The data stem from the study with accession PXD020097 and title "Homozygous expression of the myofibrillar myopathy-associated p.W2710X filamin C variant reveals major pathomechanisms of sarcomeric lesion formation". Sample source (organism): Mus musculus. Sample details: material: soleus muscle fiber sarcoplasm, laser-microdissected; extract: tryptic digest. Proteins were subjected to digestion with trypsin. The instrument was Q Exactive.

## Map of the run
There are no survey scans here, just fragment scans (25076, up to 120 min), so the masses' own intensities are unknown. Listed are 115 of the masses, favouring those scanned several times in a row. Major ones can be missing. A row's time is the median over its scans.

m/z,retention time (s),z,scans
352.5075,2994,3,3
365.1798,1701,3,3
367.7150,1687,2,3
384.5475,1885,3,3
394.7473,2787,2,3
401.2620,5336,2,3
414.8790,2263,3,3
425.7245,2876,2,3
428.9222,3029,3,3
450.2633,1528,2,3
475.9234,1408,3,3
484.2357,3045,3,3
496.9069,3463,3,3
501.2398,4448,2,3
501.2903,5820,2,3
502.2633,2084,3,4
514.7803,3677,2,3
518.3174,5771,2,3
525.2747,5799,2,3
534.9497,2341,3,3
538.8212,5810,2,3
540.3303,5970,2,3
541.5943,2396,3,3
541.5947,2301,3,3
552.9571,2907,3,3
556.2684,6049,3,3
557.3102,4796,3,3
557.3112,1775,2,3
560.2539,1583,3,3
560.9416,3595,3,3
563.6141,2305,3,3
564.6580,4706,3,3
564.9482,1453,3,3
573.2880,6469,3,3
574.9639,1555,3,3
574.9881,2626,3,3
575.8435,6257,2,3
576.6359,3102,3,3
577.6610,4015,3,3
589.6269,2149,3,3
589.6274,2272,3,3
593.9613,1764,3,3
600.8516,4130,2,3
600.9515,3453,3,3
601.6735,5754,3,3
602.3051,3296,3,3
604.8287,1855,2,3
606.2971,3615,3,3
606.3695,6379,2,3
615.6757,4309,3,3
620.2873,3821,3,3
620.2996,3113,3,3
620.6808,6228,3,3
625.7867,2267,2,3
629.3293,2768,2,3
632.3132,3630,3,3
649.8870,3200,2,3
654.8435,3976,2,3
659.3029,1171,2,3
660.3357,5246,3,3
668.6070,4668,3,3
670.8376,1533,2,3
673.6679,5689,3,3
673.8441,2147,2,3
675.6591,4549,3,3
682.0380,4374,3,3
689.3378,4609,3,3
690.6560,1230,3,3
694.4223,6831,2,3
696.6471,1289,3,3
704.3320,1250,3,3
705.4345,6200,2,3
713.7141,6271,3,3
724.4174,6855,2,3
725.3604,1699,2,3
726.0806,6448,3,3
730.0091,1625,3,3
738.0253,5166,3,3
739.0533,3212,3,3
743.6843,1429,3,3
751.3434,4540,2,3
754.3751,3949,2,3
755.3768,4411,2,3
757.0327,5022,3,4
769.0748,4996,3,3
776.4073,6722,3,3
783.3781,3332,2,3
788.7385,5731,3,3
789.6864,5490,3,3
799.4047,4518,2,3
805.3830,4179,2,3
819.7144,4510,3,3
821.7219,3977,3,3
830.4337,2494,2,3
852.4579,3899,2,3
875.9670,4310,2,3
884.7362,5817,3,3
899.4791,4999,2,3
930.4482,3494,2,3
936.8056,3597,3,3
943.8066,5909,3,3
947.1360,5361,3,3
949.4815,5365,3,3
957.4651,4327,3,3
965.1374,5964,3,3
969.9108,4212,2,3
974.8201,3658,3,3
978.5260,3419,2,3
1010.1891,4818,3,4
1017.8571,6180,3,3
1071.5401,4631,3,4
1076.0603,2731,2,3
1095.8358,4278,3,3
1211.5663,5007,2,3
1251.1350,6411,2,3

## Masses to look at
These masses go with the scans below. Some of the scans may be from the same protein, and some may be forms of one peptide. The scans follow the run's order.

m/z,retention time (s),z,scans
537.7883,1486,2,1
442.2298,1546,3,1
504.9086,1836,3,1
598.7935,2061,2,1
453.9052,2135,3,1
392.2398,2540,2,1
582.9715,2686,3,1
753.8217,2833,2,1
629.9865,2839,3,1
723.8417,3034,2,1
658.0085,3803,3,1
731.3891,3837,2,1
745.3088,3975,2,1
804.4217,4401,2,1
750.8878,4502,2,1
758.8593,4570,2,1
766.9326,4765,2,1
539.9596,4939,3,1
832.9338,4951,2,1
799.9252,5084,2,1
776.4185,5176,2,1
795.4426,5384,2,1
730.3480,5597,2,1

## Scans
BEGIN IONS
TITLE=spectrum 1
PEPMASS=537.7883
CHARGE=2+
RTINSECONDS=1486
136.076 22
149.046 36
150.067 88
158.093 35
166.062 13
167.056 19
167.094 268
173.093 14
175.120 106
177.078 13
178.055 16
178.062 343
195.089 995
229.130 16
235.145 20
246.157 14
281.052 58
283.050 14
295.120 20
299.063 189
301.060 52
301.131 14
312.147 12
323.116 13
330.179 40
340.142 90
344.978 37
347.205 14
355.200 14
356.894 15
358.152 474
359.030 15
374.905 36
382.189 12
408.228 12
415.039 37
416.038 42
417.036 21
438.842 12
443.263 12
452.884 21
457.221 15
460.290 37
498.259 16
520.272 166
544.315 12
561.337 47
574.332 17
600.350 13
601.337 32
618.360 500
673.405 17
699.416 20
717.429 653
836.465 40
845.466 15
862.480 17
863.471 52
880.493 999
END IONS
Sequence: GHYVGTLTAR, very high
From: Nebulin (Neb, A0A571BF58)
Fragment assignments: 136.076: immonium Y, 158.093: y1-NH3, 167.094: a2, 173.093: int. TA, 175.120: y1, 177.078: b2-H2O, 195.089: b2, 229.130: y2-NH3, 246.157: y2, 301.131: int. HY, 330.179: y3-NH3, 340.142: b3-H2O, 347.205: y3, 358.152: b3, 443.263: y4-NH3, 457.221: b4, 460.290: y4, 544.315: y5-NH3, 561.337: y5, 600.350: y6-H2O, 601.337: y6-NH3, 618.360: y6, 699.416: y7-H2O, 717.429: y7, 862.480: y8-H2O, 863.471: y8-NH3, 880.493: y8

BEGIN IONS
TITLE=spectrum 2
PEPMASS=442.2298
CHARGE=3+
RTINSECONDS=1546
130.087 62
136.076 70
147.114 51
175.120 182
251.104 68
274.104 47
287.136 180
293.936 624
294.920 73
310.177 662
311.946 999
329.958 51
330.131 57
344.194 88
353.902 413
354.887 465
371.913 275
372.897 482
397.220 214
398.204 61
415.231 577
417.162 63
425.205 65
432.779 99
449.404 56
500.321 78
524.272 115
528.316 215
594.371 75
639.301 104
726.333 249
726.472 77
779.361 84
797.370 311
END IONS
Sequence: KSQAIASDVDYK, very high
From: Nebulin (Neb, A0A571BF58)
Fragment assignments: 130.087: y1-NH3, 136.076: immonium Y, 147.114: y1, 274.104: int. ASD, 287.136: int. SQA, 310.177: y2, 330.131: int. DVD, 344.194: b3, 397.220: b4-H2O, 398.204: b4-NH3, 415.231: b4, 417.162: int. SDVD, 425.205: y3, 500.321: a5, 524.272: y4, 528.316: b5, 639.301: y5, 726.333: y6, 779.361: y7-H2O, 797.370: y7

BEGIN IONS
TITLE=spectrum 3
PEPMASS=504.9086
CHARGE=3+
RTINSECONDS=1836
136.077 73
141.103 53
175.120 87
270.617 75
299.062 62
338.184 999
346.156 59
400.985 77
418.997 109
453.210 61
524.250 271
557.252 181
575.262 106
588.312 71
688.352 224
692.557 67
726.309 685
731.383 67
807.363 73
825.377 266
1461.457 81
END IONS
Sequence: [Carbamidomethyl]-KC[Carbamidomethyl]QTLVSDADYR, high
From: Nebulin (Neb, A0A571BF58)
Fragment assignments: 136.077: immonium Y, 175.120: y1, 338.184: y2, 346.156: b2, 453.210: y3, 524.250: y4, 557.252: b4-H2O, 575.262: b4, 688.352: b5, 726.309: y6, 807.363: y7-H2O, 825.377: y7

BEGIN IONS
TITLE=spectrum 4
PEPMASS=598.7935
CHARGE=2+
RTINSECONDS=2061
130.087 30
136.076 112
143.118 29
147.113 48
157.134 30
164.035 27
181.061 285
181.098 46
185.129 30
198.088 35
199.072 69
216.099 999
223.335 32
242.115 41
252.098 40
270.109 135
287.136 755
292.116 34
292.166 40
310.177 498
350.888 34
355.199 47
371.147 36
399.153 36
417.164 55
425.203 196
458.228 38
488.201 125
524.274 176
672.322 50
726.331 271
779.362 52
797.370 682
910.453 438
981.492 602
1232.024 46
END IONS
Against scan 2, this peptide measures about 128.10 Da lighter. The peaks in common include that scan's y1, y2, y3, y4, y6 and y7. Shifted by that mass: that scan's b3 to 216.099 (b2 here), b4 to 287.136 (b3 here).
Sequence: SQAIASDVDYK, very high
From: Nebulin (Neb, A0A571BF58)
Fragment assignments: 130.087: y1-NH3, 136.076: immonium Y, 147.113: y1, 157.134: int. AI-CO, 185.129: int. AI, 198.088: b2-H2O, 199.072: b2-NH3, 216.099: b2, 270.109: b3-NH3, 287.136: b3, 292.166: y2-H2O, 310.177: y2, 417.164: int. SDVD, 425.203: y3, 524.274: y4, 726.331: y6, 779.362: y7-H2O, 797.370: y7, 910.453: y8, 981.492: y9

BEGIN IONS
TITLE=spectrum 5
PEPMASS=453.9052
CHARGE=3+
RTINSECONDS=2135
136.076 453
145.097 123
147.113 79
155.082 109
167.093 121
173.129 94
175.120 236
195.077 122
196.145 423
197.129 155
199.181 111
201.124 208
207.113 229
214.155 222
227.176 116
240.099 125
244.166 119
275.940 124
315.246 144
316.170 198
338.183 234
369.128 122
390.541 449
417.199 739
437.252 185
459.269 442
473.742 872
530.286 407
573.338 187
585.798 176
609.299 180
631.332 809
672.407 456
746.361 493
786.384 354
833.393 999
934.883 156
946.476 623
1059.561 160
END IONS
Sequence: ATQILSDH[Carbamidomethyl]VYR, moderate
From: Nebulin (Neb, A0A571BF58), if the peptide is right
Fragment assignments: 136.076: immonium Y, 145.097: a2, 155.082: b2-H2O, 173.129: int. LS-CO, 175.120: y1, 199.181: int. IL-CO, 201.124: int. LS, 227.176: int. IL, 316.170: y4++, 338.183: y2, 417.199: y6++, 437.252: y3, 473.742: y7++, 530.286: y8++, 585.798: y9-NH3++, 631.332: y4, 746.361: y5, 833.393: y6, 946.476: y7, 1059.561: y8

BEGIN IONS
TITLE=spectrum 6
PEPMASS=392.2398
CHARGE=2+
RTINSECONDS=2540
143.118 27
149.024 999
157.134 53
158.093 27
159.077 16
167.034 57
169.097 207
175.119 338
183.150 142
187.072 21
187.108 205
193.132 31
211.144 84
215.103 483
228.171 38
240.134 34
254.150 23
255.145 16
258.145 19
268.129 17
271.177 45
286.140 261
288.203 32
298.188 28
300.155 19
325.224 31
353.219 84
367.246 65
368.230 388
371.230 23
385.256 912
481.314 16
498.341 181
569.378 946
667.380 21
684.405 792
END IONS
Sequence: VDAIPIR, very high
From: Nebulin (Neb, A0A571BF58)
Fragment assignments: 158.093: y1-NH3, 159.077: int. DA-CO, 175.119: y1, 183.150: int. IP-CO, 187.072: int. DA, 187.108: a2, 211.144: int. IP, 215.103: b2, 258.145: a3, 268.129: b3-H2O, 271.177: y2-NH3, 286.140: b3, 288.203: y2, 300.155: int. DAI, 367.246: y3-H2O, 368.230: y3-NH3, 385.256: y3, 481.314: y4-NH3, 498.341: y4, 569.378: y5, 667.380: y6-NH3, 684.405: y6

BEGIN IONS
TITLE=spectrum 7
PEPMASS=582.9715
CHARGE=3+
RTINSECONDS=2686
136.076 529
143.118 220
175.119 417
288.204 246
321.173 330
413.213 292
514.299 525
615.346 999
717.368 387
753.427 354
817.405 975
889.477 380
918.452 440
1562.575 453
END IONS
Sequence: AKGQPYAITSDTPELR, high
From: Nebulin (Neb, A0A571BF58)
Fragment assignments: 136.076: immonium Y, 175.119: y1, 288.204: y2, 514.299: y4, 615.346: y5, 817.405: y7, 918.452: y8

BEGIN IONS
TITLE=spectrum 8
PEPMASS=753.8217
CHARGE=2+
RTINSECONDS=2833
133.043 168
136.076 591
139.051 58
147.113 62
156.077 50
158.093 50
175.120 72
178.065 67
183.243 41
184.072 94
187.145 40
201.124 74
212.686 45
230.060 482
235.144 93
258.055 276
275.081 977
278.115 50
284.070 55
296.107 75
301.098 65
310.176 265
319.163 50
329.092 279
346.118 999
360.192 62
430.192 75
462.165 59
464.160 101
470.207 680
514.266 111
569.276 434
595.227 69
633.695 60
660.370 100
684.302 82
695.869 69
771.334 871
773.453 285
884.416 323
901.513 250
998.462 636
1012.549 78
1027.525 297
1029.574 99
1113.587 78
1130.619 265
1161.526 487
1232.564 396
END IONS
Sequence: C[Carbamidomethyl]NAYNISDVC[Carbamidomethyl]YK, very high
From: Nebulin (Neb, A0A571BF58)
Fragment assignments: 133.043: a1, 136.076: immonium Y, 147.113: y1, 201.124: int. IS, 258.055: b2-NH3, 275.081: b2, 278.115: int. YN, 310.176: y2, 329.092: b3-NH3, 346.118: b3, 430.192: int. NISD, 462.165: int. SDVC[Carbamidomethyl], 470.207: y3, 569.276: y4, 684.302: y5, 771.334: y6, 884.416: y7, 998.462: y8, 1161.526: y9, 1232.564: y10
Another precursor seems to contribute: LTYTQQLEDLKR (2+, m/z 754.41): 175.120: y1, 660.370: y5, 773.453: y6, 901.513: y7, 1029.574: y8, 1130.619: y9

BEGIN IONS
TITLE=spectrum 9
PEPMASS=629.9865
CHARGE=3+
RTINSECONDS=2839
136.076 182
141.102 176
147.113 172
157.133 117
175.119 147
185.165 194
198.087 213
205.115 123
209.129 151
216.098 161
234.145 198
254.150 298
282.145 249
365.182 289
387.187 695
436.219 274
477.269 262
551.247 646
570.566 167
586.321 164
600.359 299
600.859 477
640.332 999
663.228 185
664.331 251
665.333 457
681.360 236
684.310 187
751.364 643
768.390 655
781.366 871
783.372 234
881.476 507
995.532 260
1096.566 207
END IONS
Sequence: [Carbamidomethyl]-KSYDLQSQLQYTAASK, moderate
From: Nebulin (Neb, A0A571BF58), if the peptide is right
Fragment assignments: 136.076: immonium Y, 147.113: y1, 198.087: int. QS-H2O, 216.098: int. QS, 234.145: y2, 436.219: b3, 477.269: y5, 551.247: b4, 640.332: y6, 664.331: b5, 751.364: y7-NH3, 768.390: y7, 881.476: y8, 1096.566: y10

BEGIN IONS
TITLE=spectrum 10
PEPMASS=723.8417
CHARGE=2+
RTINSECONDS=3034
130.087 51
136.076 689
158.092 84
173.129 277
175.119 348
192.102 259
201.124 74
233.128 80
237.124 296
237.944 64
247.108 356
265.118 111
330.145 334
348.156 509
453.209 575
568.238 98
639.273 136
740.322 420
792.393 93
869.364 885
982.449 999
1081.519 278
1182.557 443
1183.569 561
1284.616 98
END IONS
Sequence: YTTVLETADYDR, very high
From: Nebulin (Neb, A0A571BF58)
Fragment assignments: 136.076: immonium Y, 158.092: y1-NH3, 173.129: int. TV-CO, 175.119: y1, 201.124: int. TV, 237.124: a2, 247.108: b2-H2O, 265.118: b2, 348.156: b3-H2O, 453.209: y3, 568.238: y4, 639.273: y5, 740.322: y6, 869.364: y7, 982.449: y8, 1081.519: y9, 1182.557: y10, 1183.569: y10 iso1

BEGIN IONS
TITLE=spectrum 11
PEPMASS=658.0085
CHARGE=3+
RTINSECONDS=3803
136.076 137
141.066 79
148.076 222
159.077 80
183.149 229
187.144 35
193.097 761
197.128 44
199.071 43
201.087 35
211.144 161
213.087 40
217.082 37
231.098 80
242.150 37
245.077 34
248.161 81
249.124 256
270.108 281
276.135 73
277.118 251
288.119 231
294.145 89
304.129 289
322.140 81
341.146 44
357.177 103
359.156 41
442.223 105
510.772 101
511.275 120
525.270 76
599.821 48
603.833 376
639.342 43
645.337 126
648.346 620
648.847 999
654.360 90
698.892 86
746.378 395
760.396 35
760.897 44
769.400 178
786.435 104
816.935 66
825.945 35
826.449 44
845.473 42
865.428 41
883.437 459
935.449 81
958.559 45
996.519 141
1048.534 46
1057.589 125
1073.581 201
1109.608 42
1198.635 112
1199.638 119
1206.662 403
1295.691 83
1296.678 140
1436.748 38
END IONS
Sequence: [Carbamidomethyl]-YTLTETPLLHTAQEAAR, moderate
From: Nebulin (Neb, A0A571BF58), if the peptide is right
Fragment assignments: 136.076: immonium Y, 183.149: int. PL-CO, 193.097: a1, 201.087: int. EA, 211.144: int. PL, 213.087: int. TE-H2O, 231.098: int. TE, 294.145: a2, 304.129: b2-H2O, 322.140: b2, 442.223: y8++, 603.833: y11++, 645.337: y6, 654.360: y12++, 746.378: y7, 760.396: y14-H2O++, 760.897: y14-NH3++, 769.400: y14++, 816.935: y15-H2O++, 825.945: y15++, 826.449: y15++ iso1, 865.428: y8-H2O, 883.437: y8, 996.519: y9, 1109.608: y10, 1206.662: y11, 1436.748: y13

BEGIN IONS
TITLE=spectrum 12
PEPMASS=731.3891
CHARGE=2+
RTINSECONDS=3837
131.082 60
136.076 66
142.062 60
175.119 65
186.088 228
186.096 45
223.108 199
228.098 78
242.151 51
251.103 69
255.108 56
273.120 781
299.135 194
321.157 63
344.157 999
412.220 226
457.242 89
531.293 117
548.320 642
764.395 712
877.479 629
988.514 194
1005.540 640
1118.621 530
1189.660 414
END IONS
Sequence: [Carbamidomethyl]-TNALQISEPLYR, moderate
From: Nebulin (Neb, A0A571BF58), if the peptide is right
Fragment assignments: 131.082: a1, 136.076: immonium Y, 175.119: y1, 186.088: int. NA, 242.151: int. LQ, 255.108: b2-H2O, 273.120: b2, 321.157: y2-NH3, 344.157: b3, 457.242: b4, 531.293: y4-NH3, 548.320: y4, 764.395: y6, 877.479: y7, 988.514: y8-NH3, 1005.540: y8, 1118.621: y9, 1189.660: y10

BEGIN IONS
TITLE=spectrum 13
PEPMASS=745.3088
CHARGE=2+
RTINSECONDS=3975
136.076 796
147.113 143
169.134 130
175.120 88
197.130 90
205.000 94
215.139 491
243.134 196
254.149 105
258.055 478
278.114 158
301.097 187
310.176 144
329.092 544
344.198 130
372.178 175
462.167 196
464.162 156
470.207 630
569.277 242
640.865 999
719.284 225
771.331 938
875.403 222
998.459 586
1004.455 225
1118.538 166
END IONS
Relative to scan 8, the neutral mass is about 17.03 Da lighter. Recurring here: scan 8's y1, y2, y3, y4, y6 and y8. Shifted by that mass: scan 8's b2 to 258.055, b3 to 329.092.
Sequence: C[Carbamidomethyl]N[Ammonia-loss]AYNISDVC[Carbamidomethyl]YK, moderate
From: Nebulin (Neb, A0A571BF58), if the peptide is right
Fragment assignments: 136.076: immonium Y, 147.113: y1, 258.055: b2, 278.114: int. YN, 301.097: a3, 310.176: y2, 329.092: b3, 462.167: int. SDVC[Carbamidomethyl], 470.207: y3, 569.277: y4, 719.284: b6, 771.331: y6, 998.459: y8

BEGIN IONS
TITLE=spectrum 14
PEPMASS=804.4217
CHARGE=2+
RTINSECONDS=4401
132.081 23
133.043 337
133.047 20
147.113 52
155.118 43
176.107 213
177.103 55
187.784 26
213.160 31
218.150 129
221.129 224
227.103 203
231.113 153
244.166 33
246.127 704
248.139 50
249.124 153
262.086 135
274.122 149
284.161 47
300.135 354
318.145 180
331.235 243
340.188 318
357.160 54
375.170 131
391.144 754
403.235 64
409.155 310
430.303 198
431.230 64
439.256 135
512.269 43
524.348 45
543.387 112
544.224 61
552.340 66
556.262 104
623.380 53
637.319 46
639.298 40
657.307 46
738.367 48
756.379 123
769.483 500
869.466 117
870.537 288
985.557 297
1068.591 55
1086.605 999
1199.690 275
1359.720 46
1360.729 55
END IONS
Sequence: FTC[Carbamidomethyl]ITDTPEIVLAK, very high
From: Nebulin (Neb, A0A571BF58)
Fragment assignments: 133.043: immonium C(cam), 147.113: y1, 213.160: int. IV, 218.150: y2, 221.129: a2, 227.103: int. PE, 231.113: b2-H2O, 246.127: int. C[Carbamidomethyl]I-CO, 249.124: b2, 262.086: int. TC[Carbamidomethyl], 274.122: int. C[Carbamidomethyl]I, 331.235: y3, 340.188: int. PEI, 357.160: int. TC[Carbamidomethyl]I-H2O, 375.170: int. TC[Carbamidomethyl]I, 391.144: b3-H2O, 409.155: b3, 430.303: y4, 439.256: int. PEIV, 543.387: y5, 552.340: int. PEIVL, 623.380: int. PEIVLA, 769.483: y7, 870.537: y8, 985.557: y9, 1068.591: y10-H2O, 1086.605: y10, 1199.690: y11, 1359.720: y12, 1360.729: y12 iso1

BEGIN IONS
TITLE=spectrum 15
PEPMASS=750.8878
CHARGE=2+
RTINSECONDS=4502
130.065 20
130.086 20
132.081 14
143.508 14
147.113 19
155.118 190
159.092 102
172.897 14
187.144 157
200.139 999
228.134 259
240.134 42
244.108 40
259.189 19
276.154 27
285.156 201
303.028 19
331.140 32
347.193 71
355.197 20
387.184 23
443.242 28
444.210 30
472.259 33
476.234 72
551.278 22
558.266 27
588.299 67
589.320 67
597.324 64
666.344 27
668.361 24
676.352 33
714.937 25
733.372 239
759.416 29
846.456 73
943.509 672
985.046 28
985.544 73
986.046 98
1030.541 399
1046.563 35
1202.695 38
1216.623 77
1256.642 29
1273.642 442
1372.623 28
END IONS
Sequence: [Carbamidomethyl]-GIGWSPLGSLEAEK, moderate
From: Nebulin (Neb, A0A571BF58), if the peptide is right
Fragment assignments: 130.086: y1-NH3, 147.113: y1, 159.092: immonium W, 200.139: a2, 228.134: b2, 244.108: int. GW, 276.154: y2, 285.156: b3, 331.140: int. GWS, 347.193: y3, 355.197: int. SPLG, 472.259: y9++, 476.234: y4, 558.266: b5, 589.320: y5, 597.324: int. PLGSLE, 676.352: y6, 733.372: y7, 846.456: y8, 943.509: y9, 1030.541: y10, 1216.623: y11, 1273.642: y12

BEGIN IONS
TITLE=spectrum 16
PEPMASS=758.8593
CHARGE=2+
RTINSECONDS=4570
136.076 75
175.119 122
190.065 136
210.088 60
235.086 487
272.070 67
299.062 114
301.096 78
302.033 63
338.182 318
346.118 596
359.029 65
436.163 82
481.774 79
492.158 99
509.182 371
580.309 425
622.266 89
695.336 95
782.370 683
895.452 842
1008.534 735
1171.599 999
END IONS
Sequence: [Carbamidomethyl]-C[Carbamidomethyl]QYILSDLEYR, moderate
From: Nebulin (Neb, A0A571BF58), if the peptide is right
Fragment assignments: 136.076: immonium Y, 175.119: y1, 190.065: a1, 338.182: y2, 346.118: b2, 492.158: b3-NH3, 509.182: b3, 580.309: y4, 622.266: b4, 695.336: y5, 782.370: y6, 895.452: y7, 1008.534: y8, 1171.599: y9

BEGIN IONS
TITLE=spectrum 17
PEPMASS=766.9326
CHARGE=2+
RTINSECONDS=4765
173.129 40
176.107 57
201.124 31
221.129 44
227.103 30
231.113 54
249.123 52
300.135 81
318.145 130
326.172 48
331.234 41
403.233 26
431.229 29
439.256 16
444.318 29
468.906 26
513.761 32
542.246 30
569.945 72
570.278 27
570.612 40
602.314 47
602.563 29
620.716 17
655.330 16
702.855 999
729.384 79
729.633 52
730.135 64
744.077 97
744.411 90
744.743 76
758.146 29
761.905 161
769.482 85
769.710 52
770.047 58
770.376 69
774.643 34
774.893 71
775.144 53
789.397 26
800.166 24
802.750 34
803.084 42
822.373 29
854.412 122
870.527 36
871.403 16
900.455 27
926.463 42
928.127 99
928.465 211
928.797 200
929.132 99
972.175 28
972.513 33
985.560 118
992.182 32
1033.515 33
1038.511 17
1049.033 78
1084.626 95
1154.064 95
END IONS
Sequence: FTSIVDTPEVILAK, very high
From: Nebulin (Neb, A0A571BF58)
Fragment assignments: 201.124: y2-NH3, 221.129: a2, 231.113: b2-H2O, 249.123: b2, 318.145: b3-H2O, 331.234: y3, 431.229: b4-H2O, 444.318: y4, 769.482: y7, 870.527: y8, 985.560: y9, 1084.626: y10

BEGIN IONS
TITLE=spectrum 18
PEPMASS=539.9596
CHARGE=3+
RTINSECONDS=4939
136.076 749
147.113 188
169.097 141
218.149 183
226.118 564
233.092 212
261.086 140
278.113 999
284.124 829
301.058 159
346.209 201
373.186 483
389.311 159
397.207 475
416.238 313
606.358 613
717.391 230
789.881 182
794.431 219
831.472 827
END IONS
Sequence: YNLPADLPQFIQAK, high
From: Nebulin (Neb, A0A571BF58)
Fragment assignments: 136.076: immonium Y, 147.113: y1, 169.097: int. PA, 218.149: y2, 226.118: int. PQ, 261.086: b2-NH3, 278.113: b2, 284.124: int. PAD, 346.209: y3, 373.186: b3-H2O, 397.207: int. LPAD, 416.238: y7++, 606.358: y5, 717.391: y6-NH3, 831.472: y7

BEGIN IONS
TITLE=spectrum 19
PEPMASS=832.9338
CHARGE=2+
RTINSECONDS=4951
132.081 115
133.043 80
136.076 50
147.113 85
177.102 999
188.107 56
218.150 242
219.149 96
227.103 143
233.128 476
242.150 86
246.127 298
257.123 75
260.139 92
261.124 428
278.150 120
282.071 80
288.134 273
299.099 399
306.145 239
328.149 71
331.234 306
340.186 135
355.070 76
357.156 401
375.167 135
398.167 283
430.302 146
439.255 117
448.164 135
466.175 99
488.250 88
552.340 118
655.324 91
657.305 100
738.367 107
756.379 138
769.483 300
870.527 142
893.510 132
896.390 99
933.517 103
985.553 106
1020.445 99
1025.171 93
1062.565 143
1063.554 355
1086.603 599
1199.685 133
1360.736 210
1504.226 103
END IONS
Compared with scan 14, the neutral mass is about 57.02 Da heavier. The peaks in common include scan 14's y2, y3, y4, y7, y8, y9, y10 and y11. Shifted by that mass: that scan's b2 to 306.145, b3 to 466.175.
Sequence: [Carbamidomethyl]-FTC[Carbamidomethyl]ITDTPEIVLAK, moderate
From: Nebulin (Neb, A0A571BF58), if the peptide is right
Fragment assignments: 133.043: immonium C(cam), 147.113: y1, 177.102: a1, 218.150: y2, 227.103: int. PE, 278.150: a2, 288.134: b2-H2O, 306.145: b2, 328.149: int. TPE, 331.234: y3, 340.186: int. PEI, 357.156: int. TC[Carbamidomethyl]I-H2O, 375.167: int. TC[Carbamidomethyl]I, 430.302: y4, 439.255: int. PEIV, 448.164: b3-H2O, 466.175: b3, 552.340: int. PEIVL, 769.483: y7, 870.527: y8, 896.390: b7, 985.553: y9, 1086.603: y10, 1199.685: y11

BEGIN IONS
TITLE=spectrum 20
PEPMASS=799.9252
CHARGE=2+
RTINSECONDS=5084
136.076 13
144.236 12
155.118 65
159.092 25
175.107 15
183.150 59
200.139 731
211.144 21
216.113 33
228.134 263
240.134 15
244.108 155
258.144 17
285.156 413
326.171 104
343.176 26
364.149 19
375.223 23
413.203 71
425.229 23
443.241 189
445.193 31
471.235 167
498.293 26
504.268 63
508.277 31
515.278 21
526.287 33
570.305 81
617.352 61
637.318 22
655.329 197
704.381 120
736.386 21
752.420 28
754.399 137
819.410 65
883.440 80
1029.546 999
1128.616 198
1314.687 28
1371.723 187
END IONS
Sequence: [Carbamidomethyl]-GIGWVPIDSLEVEK, moderate
From: Nebulin (Neb, A0A571BF58), if the peptide is right
Fragment assignments: 159.092: immonium W, 183.150: int. PI-CO, 200.139: a2, 211.144: int. PI, 216.113: int. GW-CO, 228.134: b2, 244.108: int. GW, 258.144: y2-H2O, 285.156: b3, 326.171: int. PID, 343.176: int. GWV, 375.223: y3, 413.203: int. PIDS, 443.241: a4, 445.193: int. DSLE, 471.235: b4, 504.268: y4, 515.278: y9++, 526.287: int. PIDSL, 570.305: b5, 617.352: y5, 655.329: int. PIDSLE, 704.381: y6, 819.410: y7, 1029.546: y9, 1128.616: y10, 1314.687: y11, 1371.723: y12

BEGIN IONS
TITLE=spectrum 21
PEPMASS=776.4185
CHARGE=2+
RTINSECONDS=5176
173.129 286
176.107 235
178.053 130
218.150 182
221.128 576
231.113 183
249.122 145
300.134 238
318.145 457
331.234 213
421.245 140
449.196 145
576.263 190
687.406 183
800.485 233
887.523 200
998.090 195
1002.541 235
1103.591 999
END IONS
Sequence: FTSITDSLEQVLAK, very high
From: Nebulin (Neb, A0A571BF58)
Fragment assignments: 218.150: y2, 221.128: a2, 231.113: b2-H2O, 249.122: b2, 318.145: b3-H2O, 331.234: y3, 687.406: y6, 800.485: y7, 887.523: y8, 1002.541: y9, 1103.591: y10

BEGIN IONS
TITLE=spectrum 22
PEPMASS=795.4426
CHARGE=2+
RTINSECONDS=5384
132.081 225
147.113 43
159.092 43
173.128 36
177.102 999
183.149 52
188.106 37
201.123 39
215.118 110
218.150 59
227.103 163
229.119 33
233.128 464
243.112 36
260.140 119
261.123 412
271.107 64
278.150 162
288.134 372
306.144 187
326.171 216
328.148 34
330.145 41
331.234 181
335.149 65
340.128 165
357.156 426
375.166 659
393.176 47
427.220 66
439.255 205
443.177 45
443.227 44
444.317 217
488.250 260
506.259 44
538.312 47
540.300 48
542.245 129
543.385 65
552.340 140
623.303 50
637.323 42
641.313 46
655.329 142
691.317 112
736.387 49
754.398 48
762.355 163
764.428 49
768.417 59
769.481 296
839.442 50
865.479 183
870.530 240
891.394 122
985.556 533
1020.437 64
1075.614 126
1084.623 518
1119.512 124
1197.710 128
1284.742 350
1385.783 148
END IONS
Against scan 17, the neutral mass is about 57.02 Da heavier. The peaks in common include that scan's y3, y4, y7, y8, y9 and y10. Moved by the same mass: scan 17's b2 to 306.144.
Sequence: [Carbamidomethyl]-FTSIVDTPEVILAK, high
From: Nebulin (Neb, A0A571BF58)
Fragment assignments: 147.113: y1, 177.102: a1, 201.123: y2-NH3, 218.150: y2, 227.103: int. PE, 229.119: int. EV, 278.150: a2, 288.134: b2-H2O, 306.144: b2, 326.171: int. PEV, 328.148: int. TPE, 331.234: y3, 375.166: b3-H2O, 393.176: b3, 427.220: int. TPEV, 439.255: int. PEVI, 443.177: int. DTPE, 444.317: y4, 488.250: b4-H2O, 506.259: b4, 543.385: y5, 552.340: int. PEVIL, 769.481: y7, 870.530: y8, 985.556: y9, 1084.623: y10, 1197.710: y11, 1284.742: y12, 1385.783: y13

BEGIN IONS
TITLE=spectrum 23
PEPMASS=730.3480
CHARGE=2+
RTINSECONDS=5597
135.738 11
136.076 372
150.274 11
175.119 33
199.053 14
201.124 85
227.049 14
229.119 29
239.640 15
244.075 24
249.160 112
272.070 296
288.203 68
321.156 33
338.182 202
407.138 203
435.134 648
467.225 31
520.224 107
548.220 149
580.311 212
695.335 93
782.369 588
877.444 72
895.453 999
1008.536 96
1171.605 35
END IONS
Sequence: C[Carbamidomethyl]QYILSDLEYR, very high
From: Nebulin (Neb, A0A571BF58)
Fragment assignments: 136.076: immonium Y, 175.119: y1, 201.124: int. LS, 229.119: int. DL, 272.070: b2-NH3, 321.156: y2-NH3, 338.182: y2, 435.134: b3-NH3, 467.225: y3, 548.220: b4-NH3, 580.311: y4, 695.335: y5, 782.369: y6, 877.444: y7-H2O, 895.453: y7, 1008.536: y8, 1171.605: y9

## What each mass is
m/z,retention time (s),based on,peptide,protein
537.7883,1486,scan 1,GHYVGTLTAR,Neb
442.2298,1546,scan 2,KSQAIASDVDYK,Neb
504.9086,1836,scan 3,[Carbamidomethyl]-KC[Carbamidomethyl]QTLVSDADYR,Neb
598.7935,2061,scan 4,SQAIASDVDYK,Neb
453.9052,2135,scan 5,ATQILSDH[Carbamidomethyl]VYR (uncertain),"Neb, if the peptide is right"
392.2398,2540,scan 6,VDAIPIR,Neb
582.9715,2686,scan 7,AKGQPYAITSDTPELR,Neb
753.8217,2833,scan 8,C[Carbamidomethyl]NAYNISDVC[Carbamidomethyl]YK,Neb
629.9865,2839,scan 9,[Carbamidomethyl]-KSYDLQSQLQYTAASK (uncertain),"Neb, if the peptide is right"
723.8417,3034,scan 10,YTTVLETADYDR,Neb
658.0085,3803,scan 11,[Carbamidomethyl]-YTLTETPLLHTAQEAAR (uncertain),"Neb, if the peptide is right"
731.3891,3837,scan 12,[Carbamidomethyl]-TNALQISEPLYR (uncertain),"Neb, if the peptide is right"
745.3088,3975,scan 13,C[Carbamidomethyl]N[Ammonia-loss]AYNISDVC[Carbamidomethyl]YK (uncertain),"Neb, if the peptide is right"
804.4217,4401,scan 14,FTC[Carbamidomethyl]ITDTPEIVLAK,Neb
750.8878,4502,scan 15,[Carbamidomethyl]-GIGWSPLGSLEAEK (uncertain),"Neb, if the peptide is right"
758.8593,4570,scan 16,[Carbamidomethyl]-C[Carbamidomethyl]QYILSDLEYR (uncertain),"Neb, if the peptide is right"
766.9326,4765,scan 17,FTSIVDTPEVILAK,Neb
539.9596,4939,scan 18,YNLPADLPQFIQAK,Neb
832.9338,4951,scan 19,[Carbamidomethyl]-FTC[Carbamidomethyl]ITDTPEIVLAK (uncertain),"Neb, if the peptide is right"
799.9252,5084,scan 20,[Carbamidomethyl]-GIGWVPIDSLEVEK (uncertain),"Neb, if the peptide is right"
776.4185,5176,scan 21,FTSITDSLEQVLAK,Neb
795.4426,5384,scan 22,[Carbamidomethyl]-FTSIVDTPEVILAK,Neb
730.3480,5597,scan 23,C[Carbamidomethyl]QYILSDLEYR,Neb

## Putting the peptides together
- Scans 1, 2, 3, 4, 6, 7, 8, 10, 14, 17, 18, 21, 22 and 23: 13 peptides of Nebulin (Neb, A0A571BF58). These scans cover residues 103-118, 902-913, 1023-1036, 1281-1292, 2609-2620, 3666-3679, 3741-3747, 3909-3922, 4395-4408, 4741-4750, 5283-5293 and 5404-5415 of its 7523 residues. Scans 5, 9, 11, 12, 13, 15, 16, 19 and 20 may belong here too.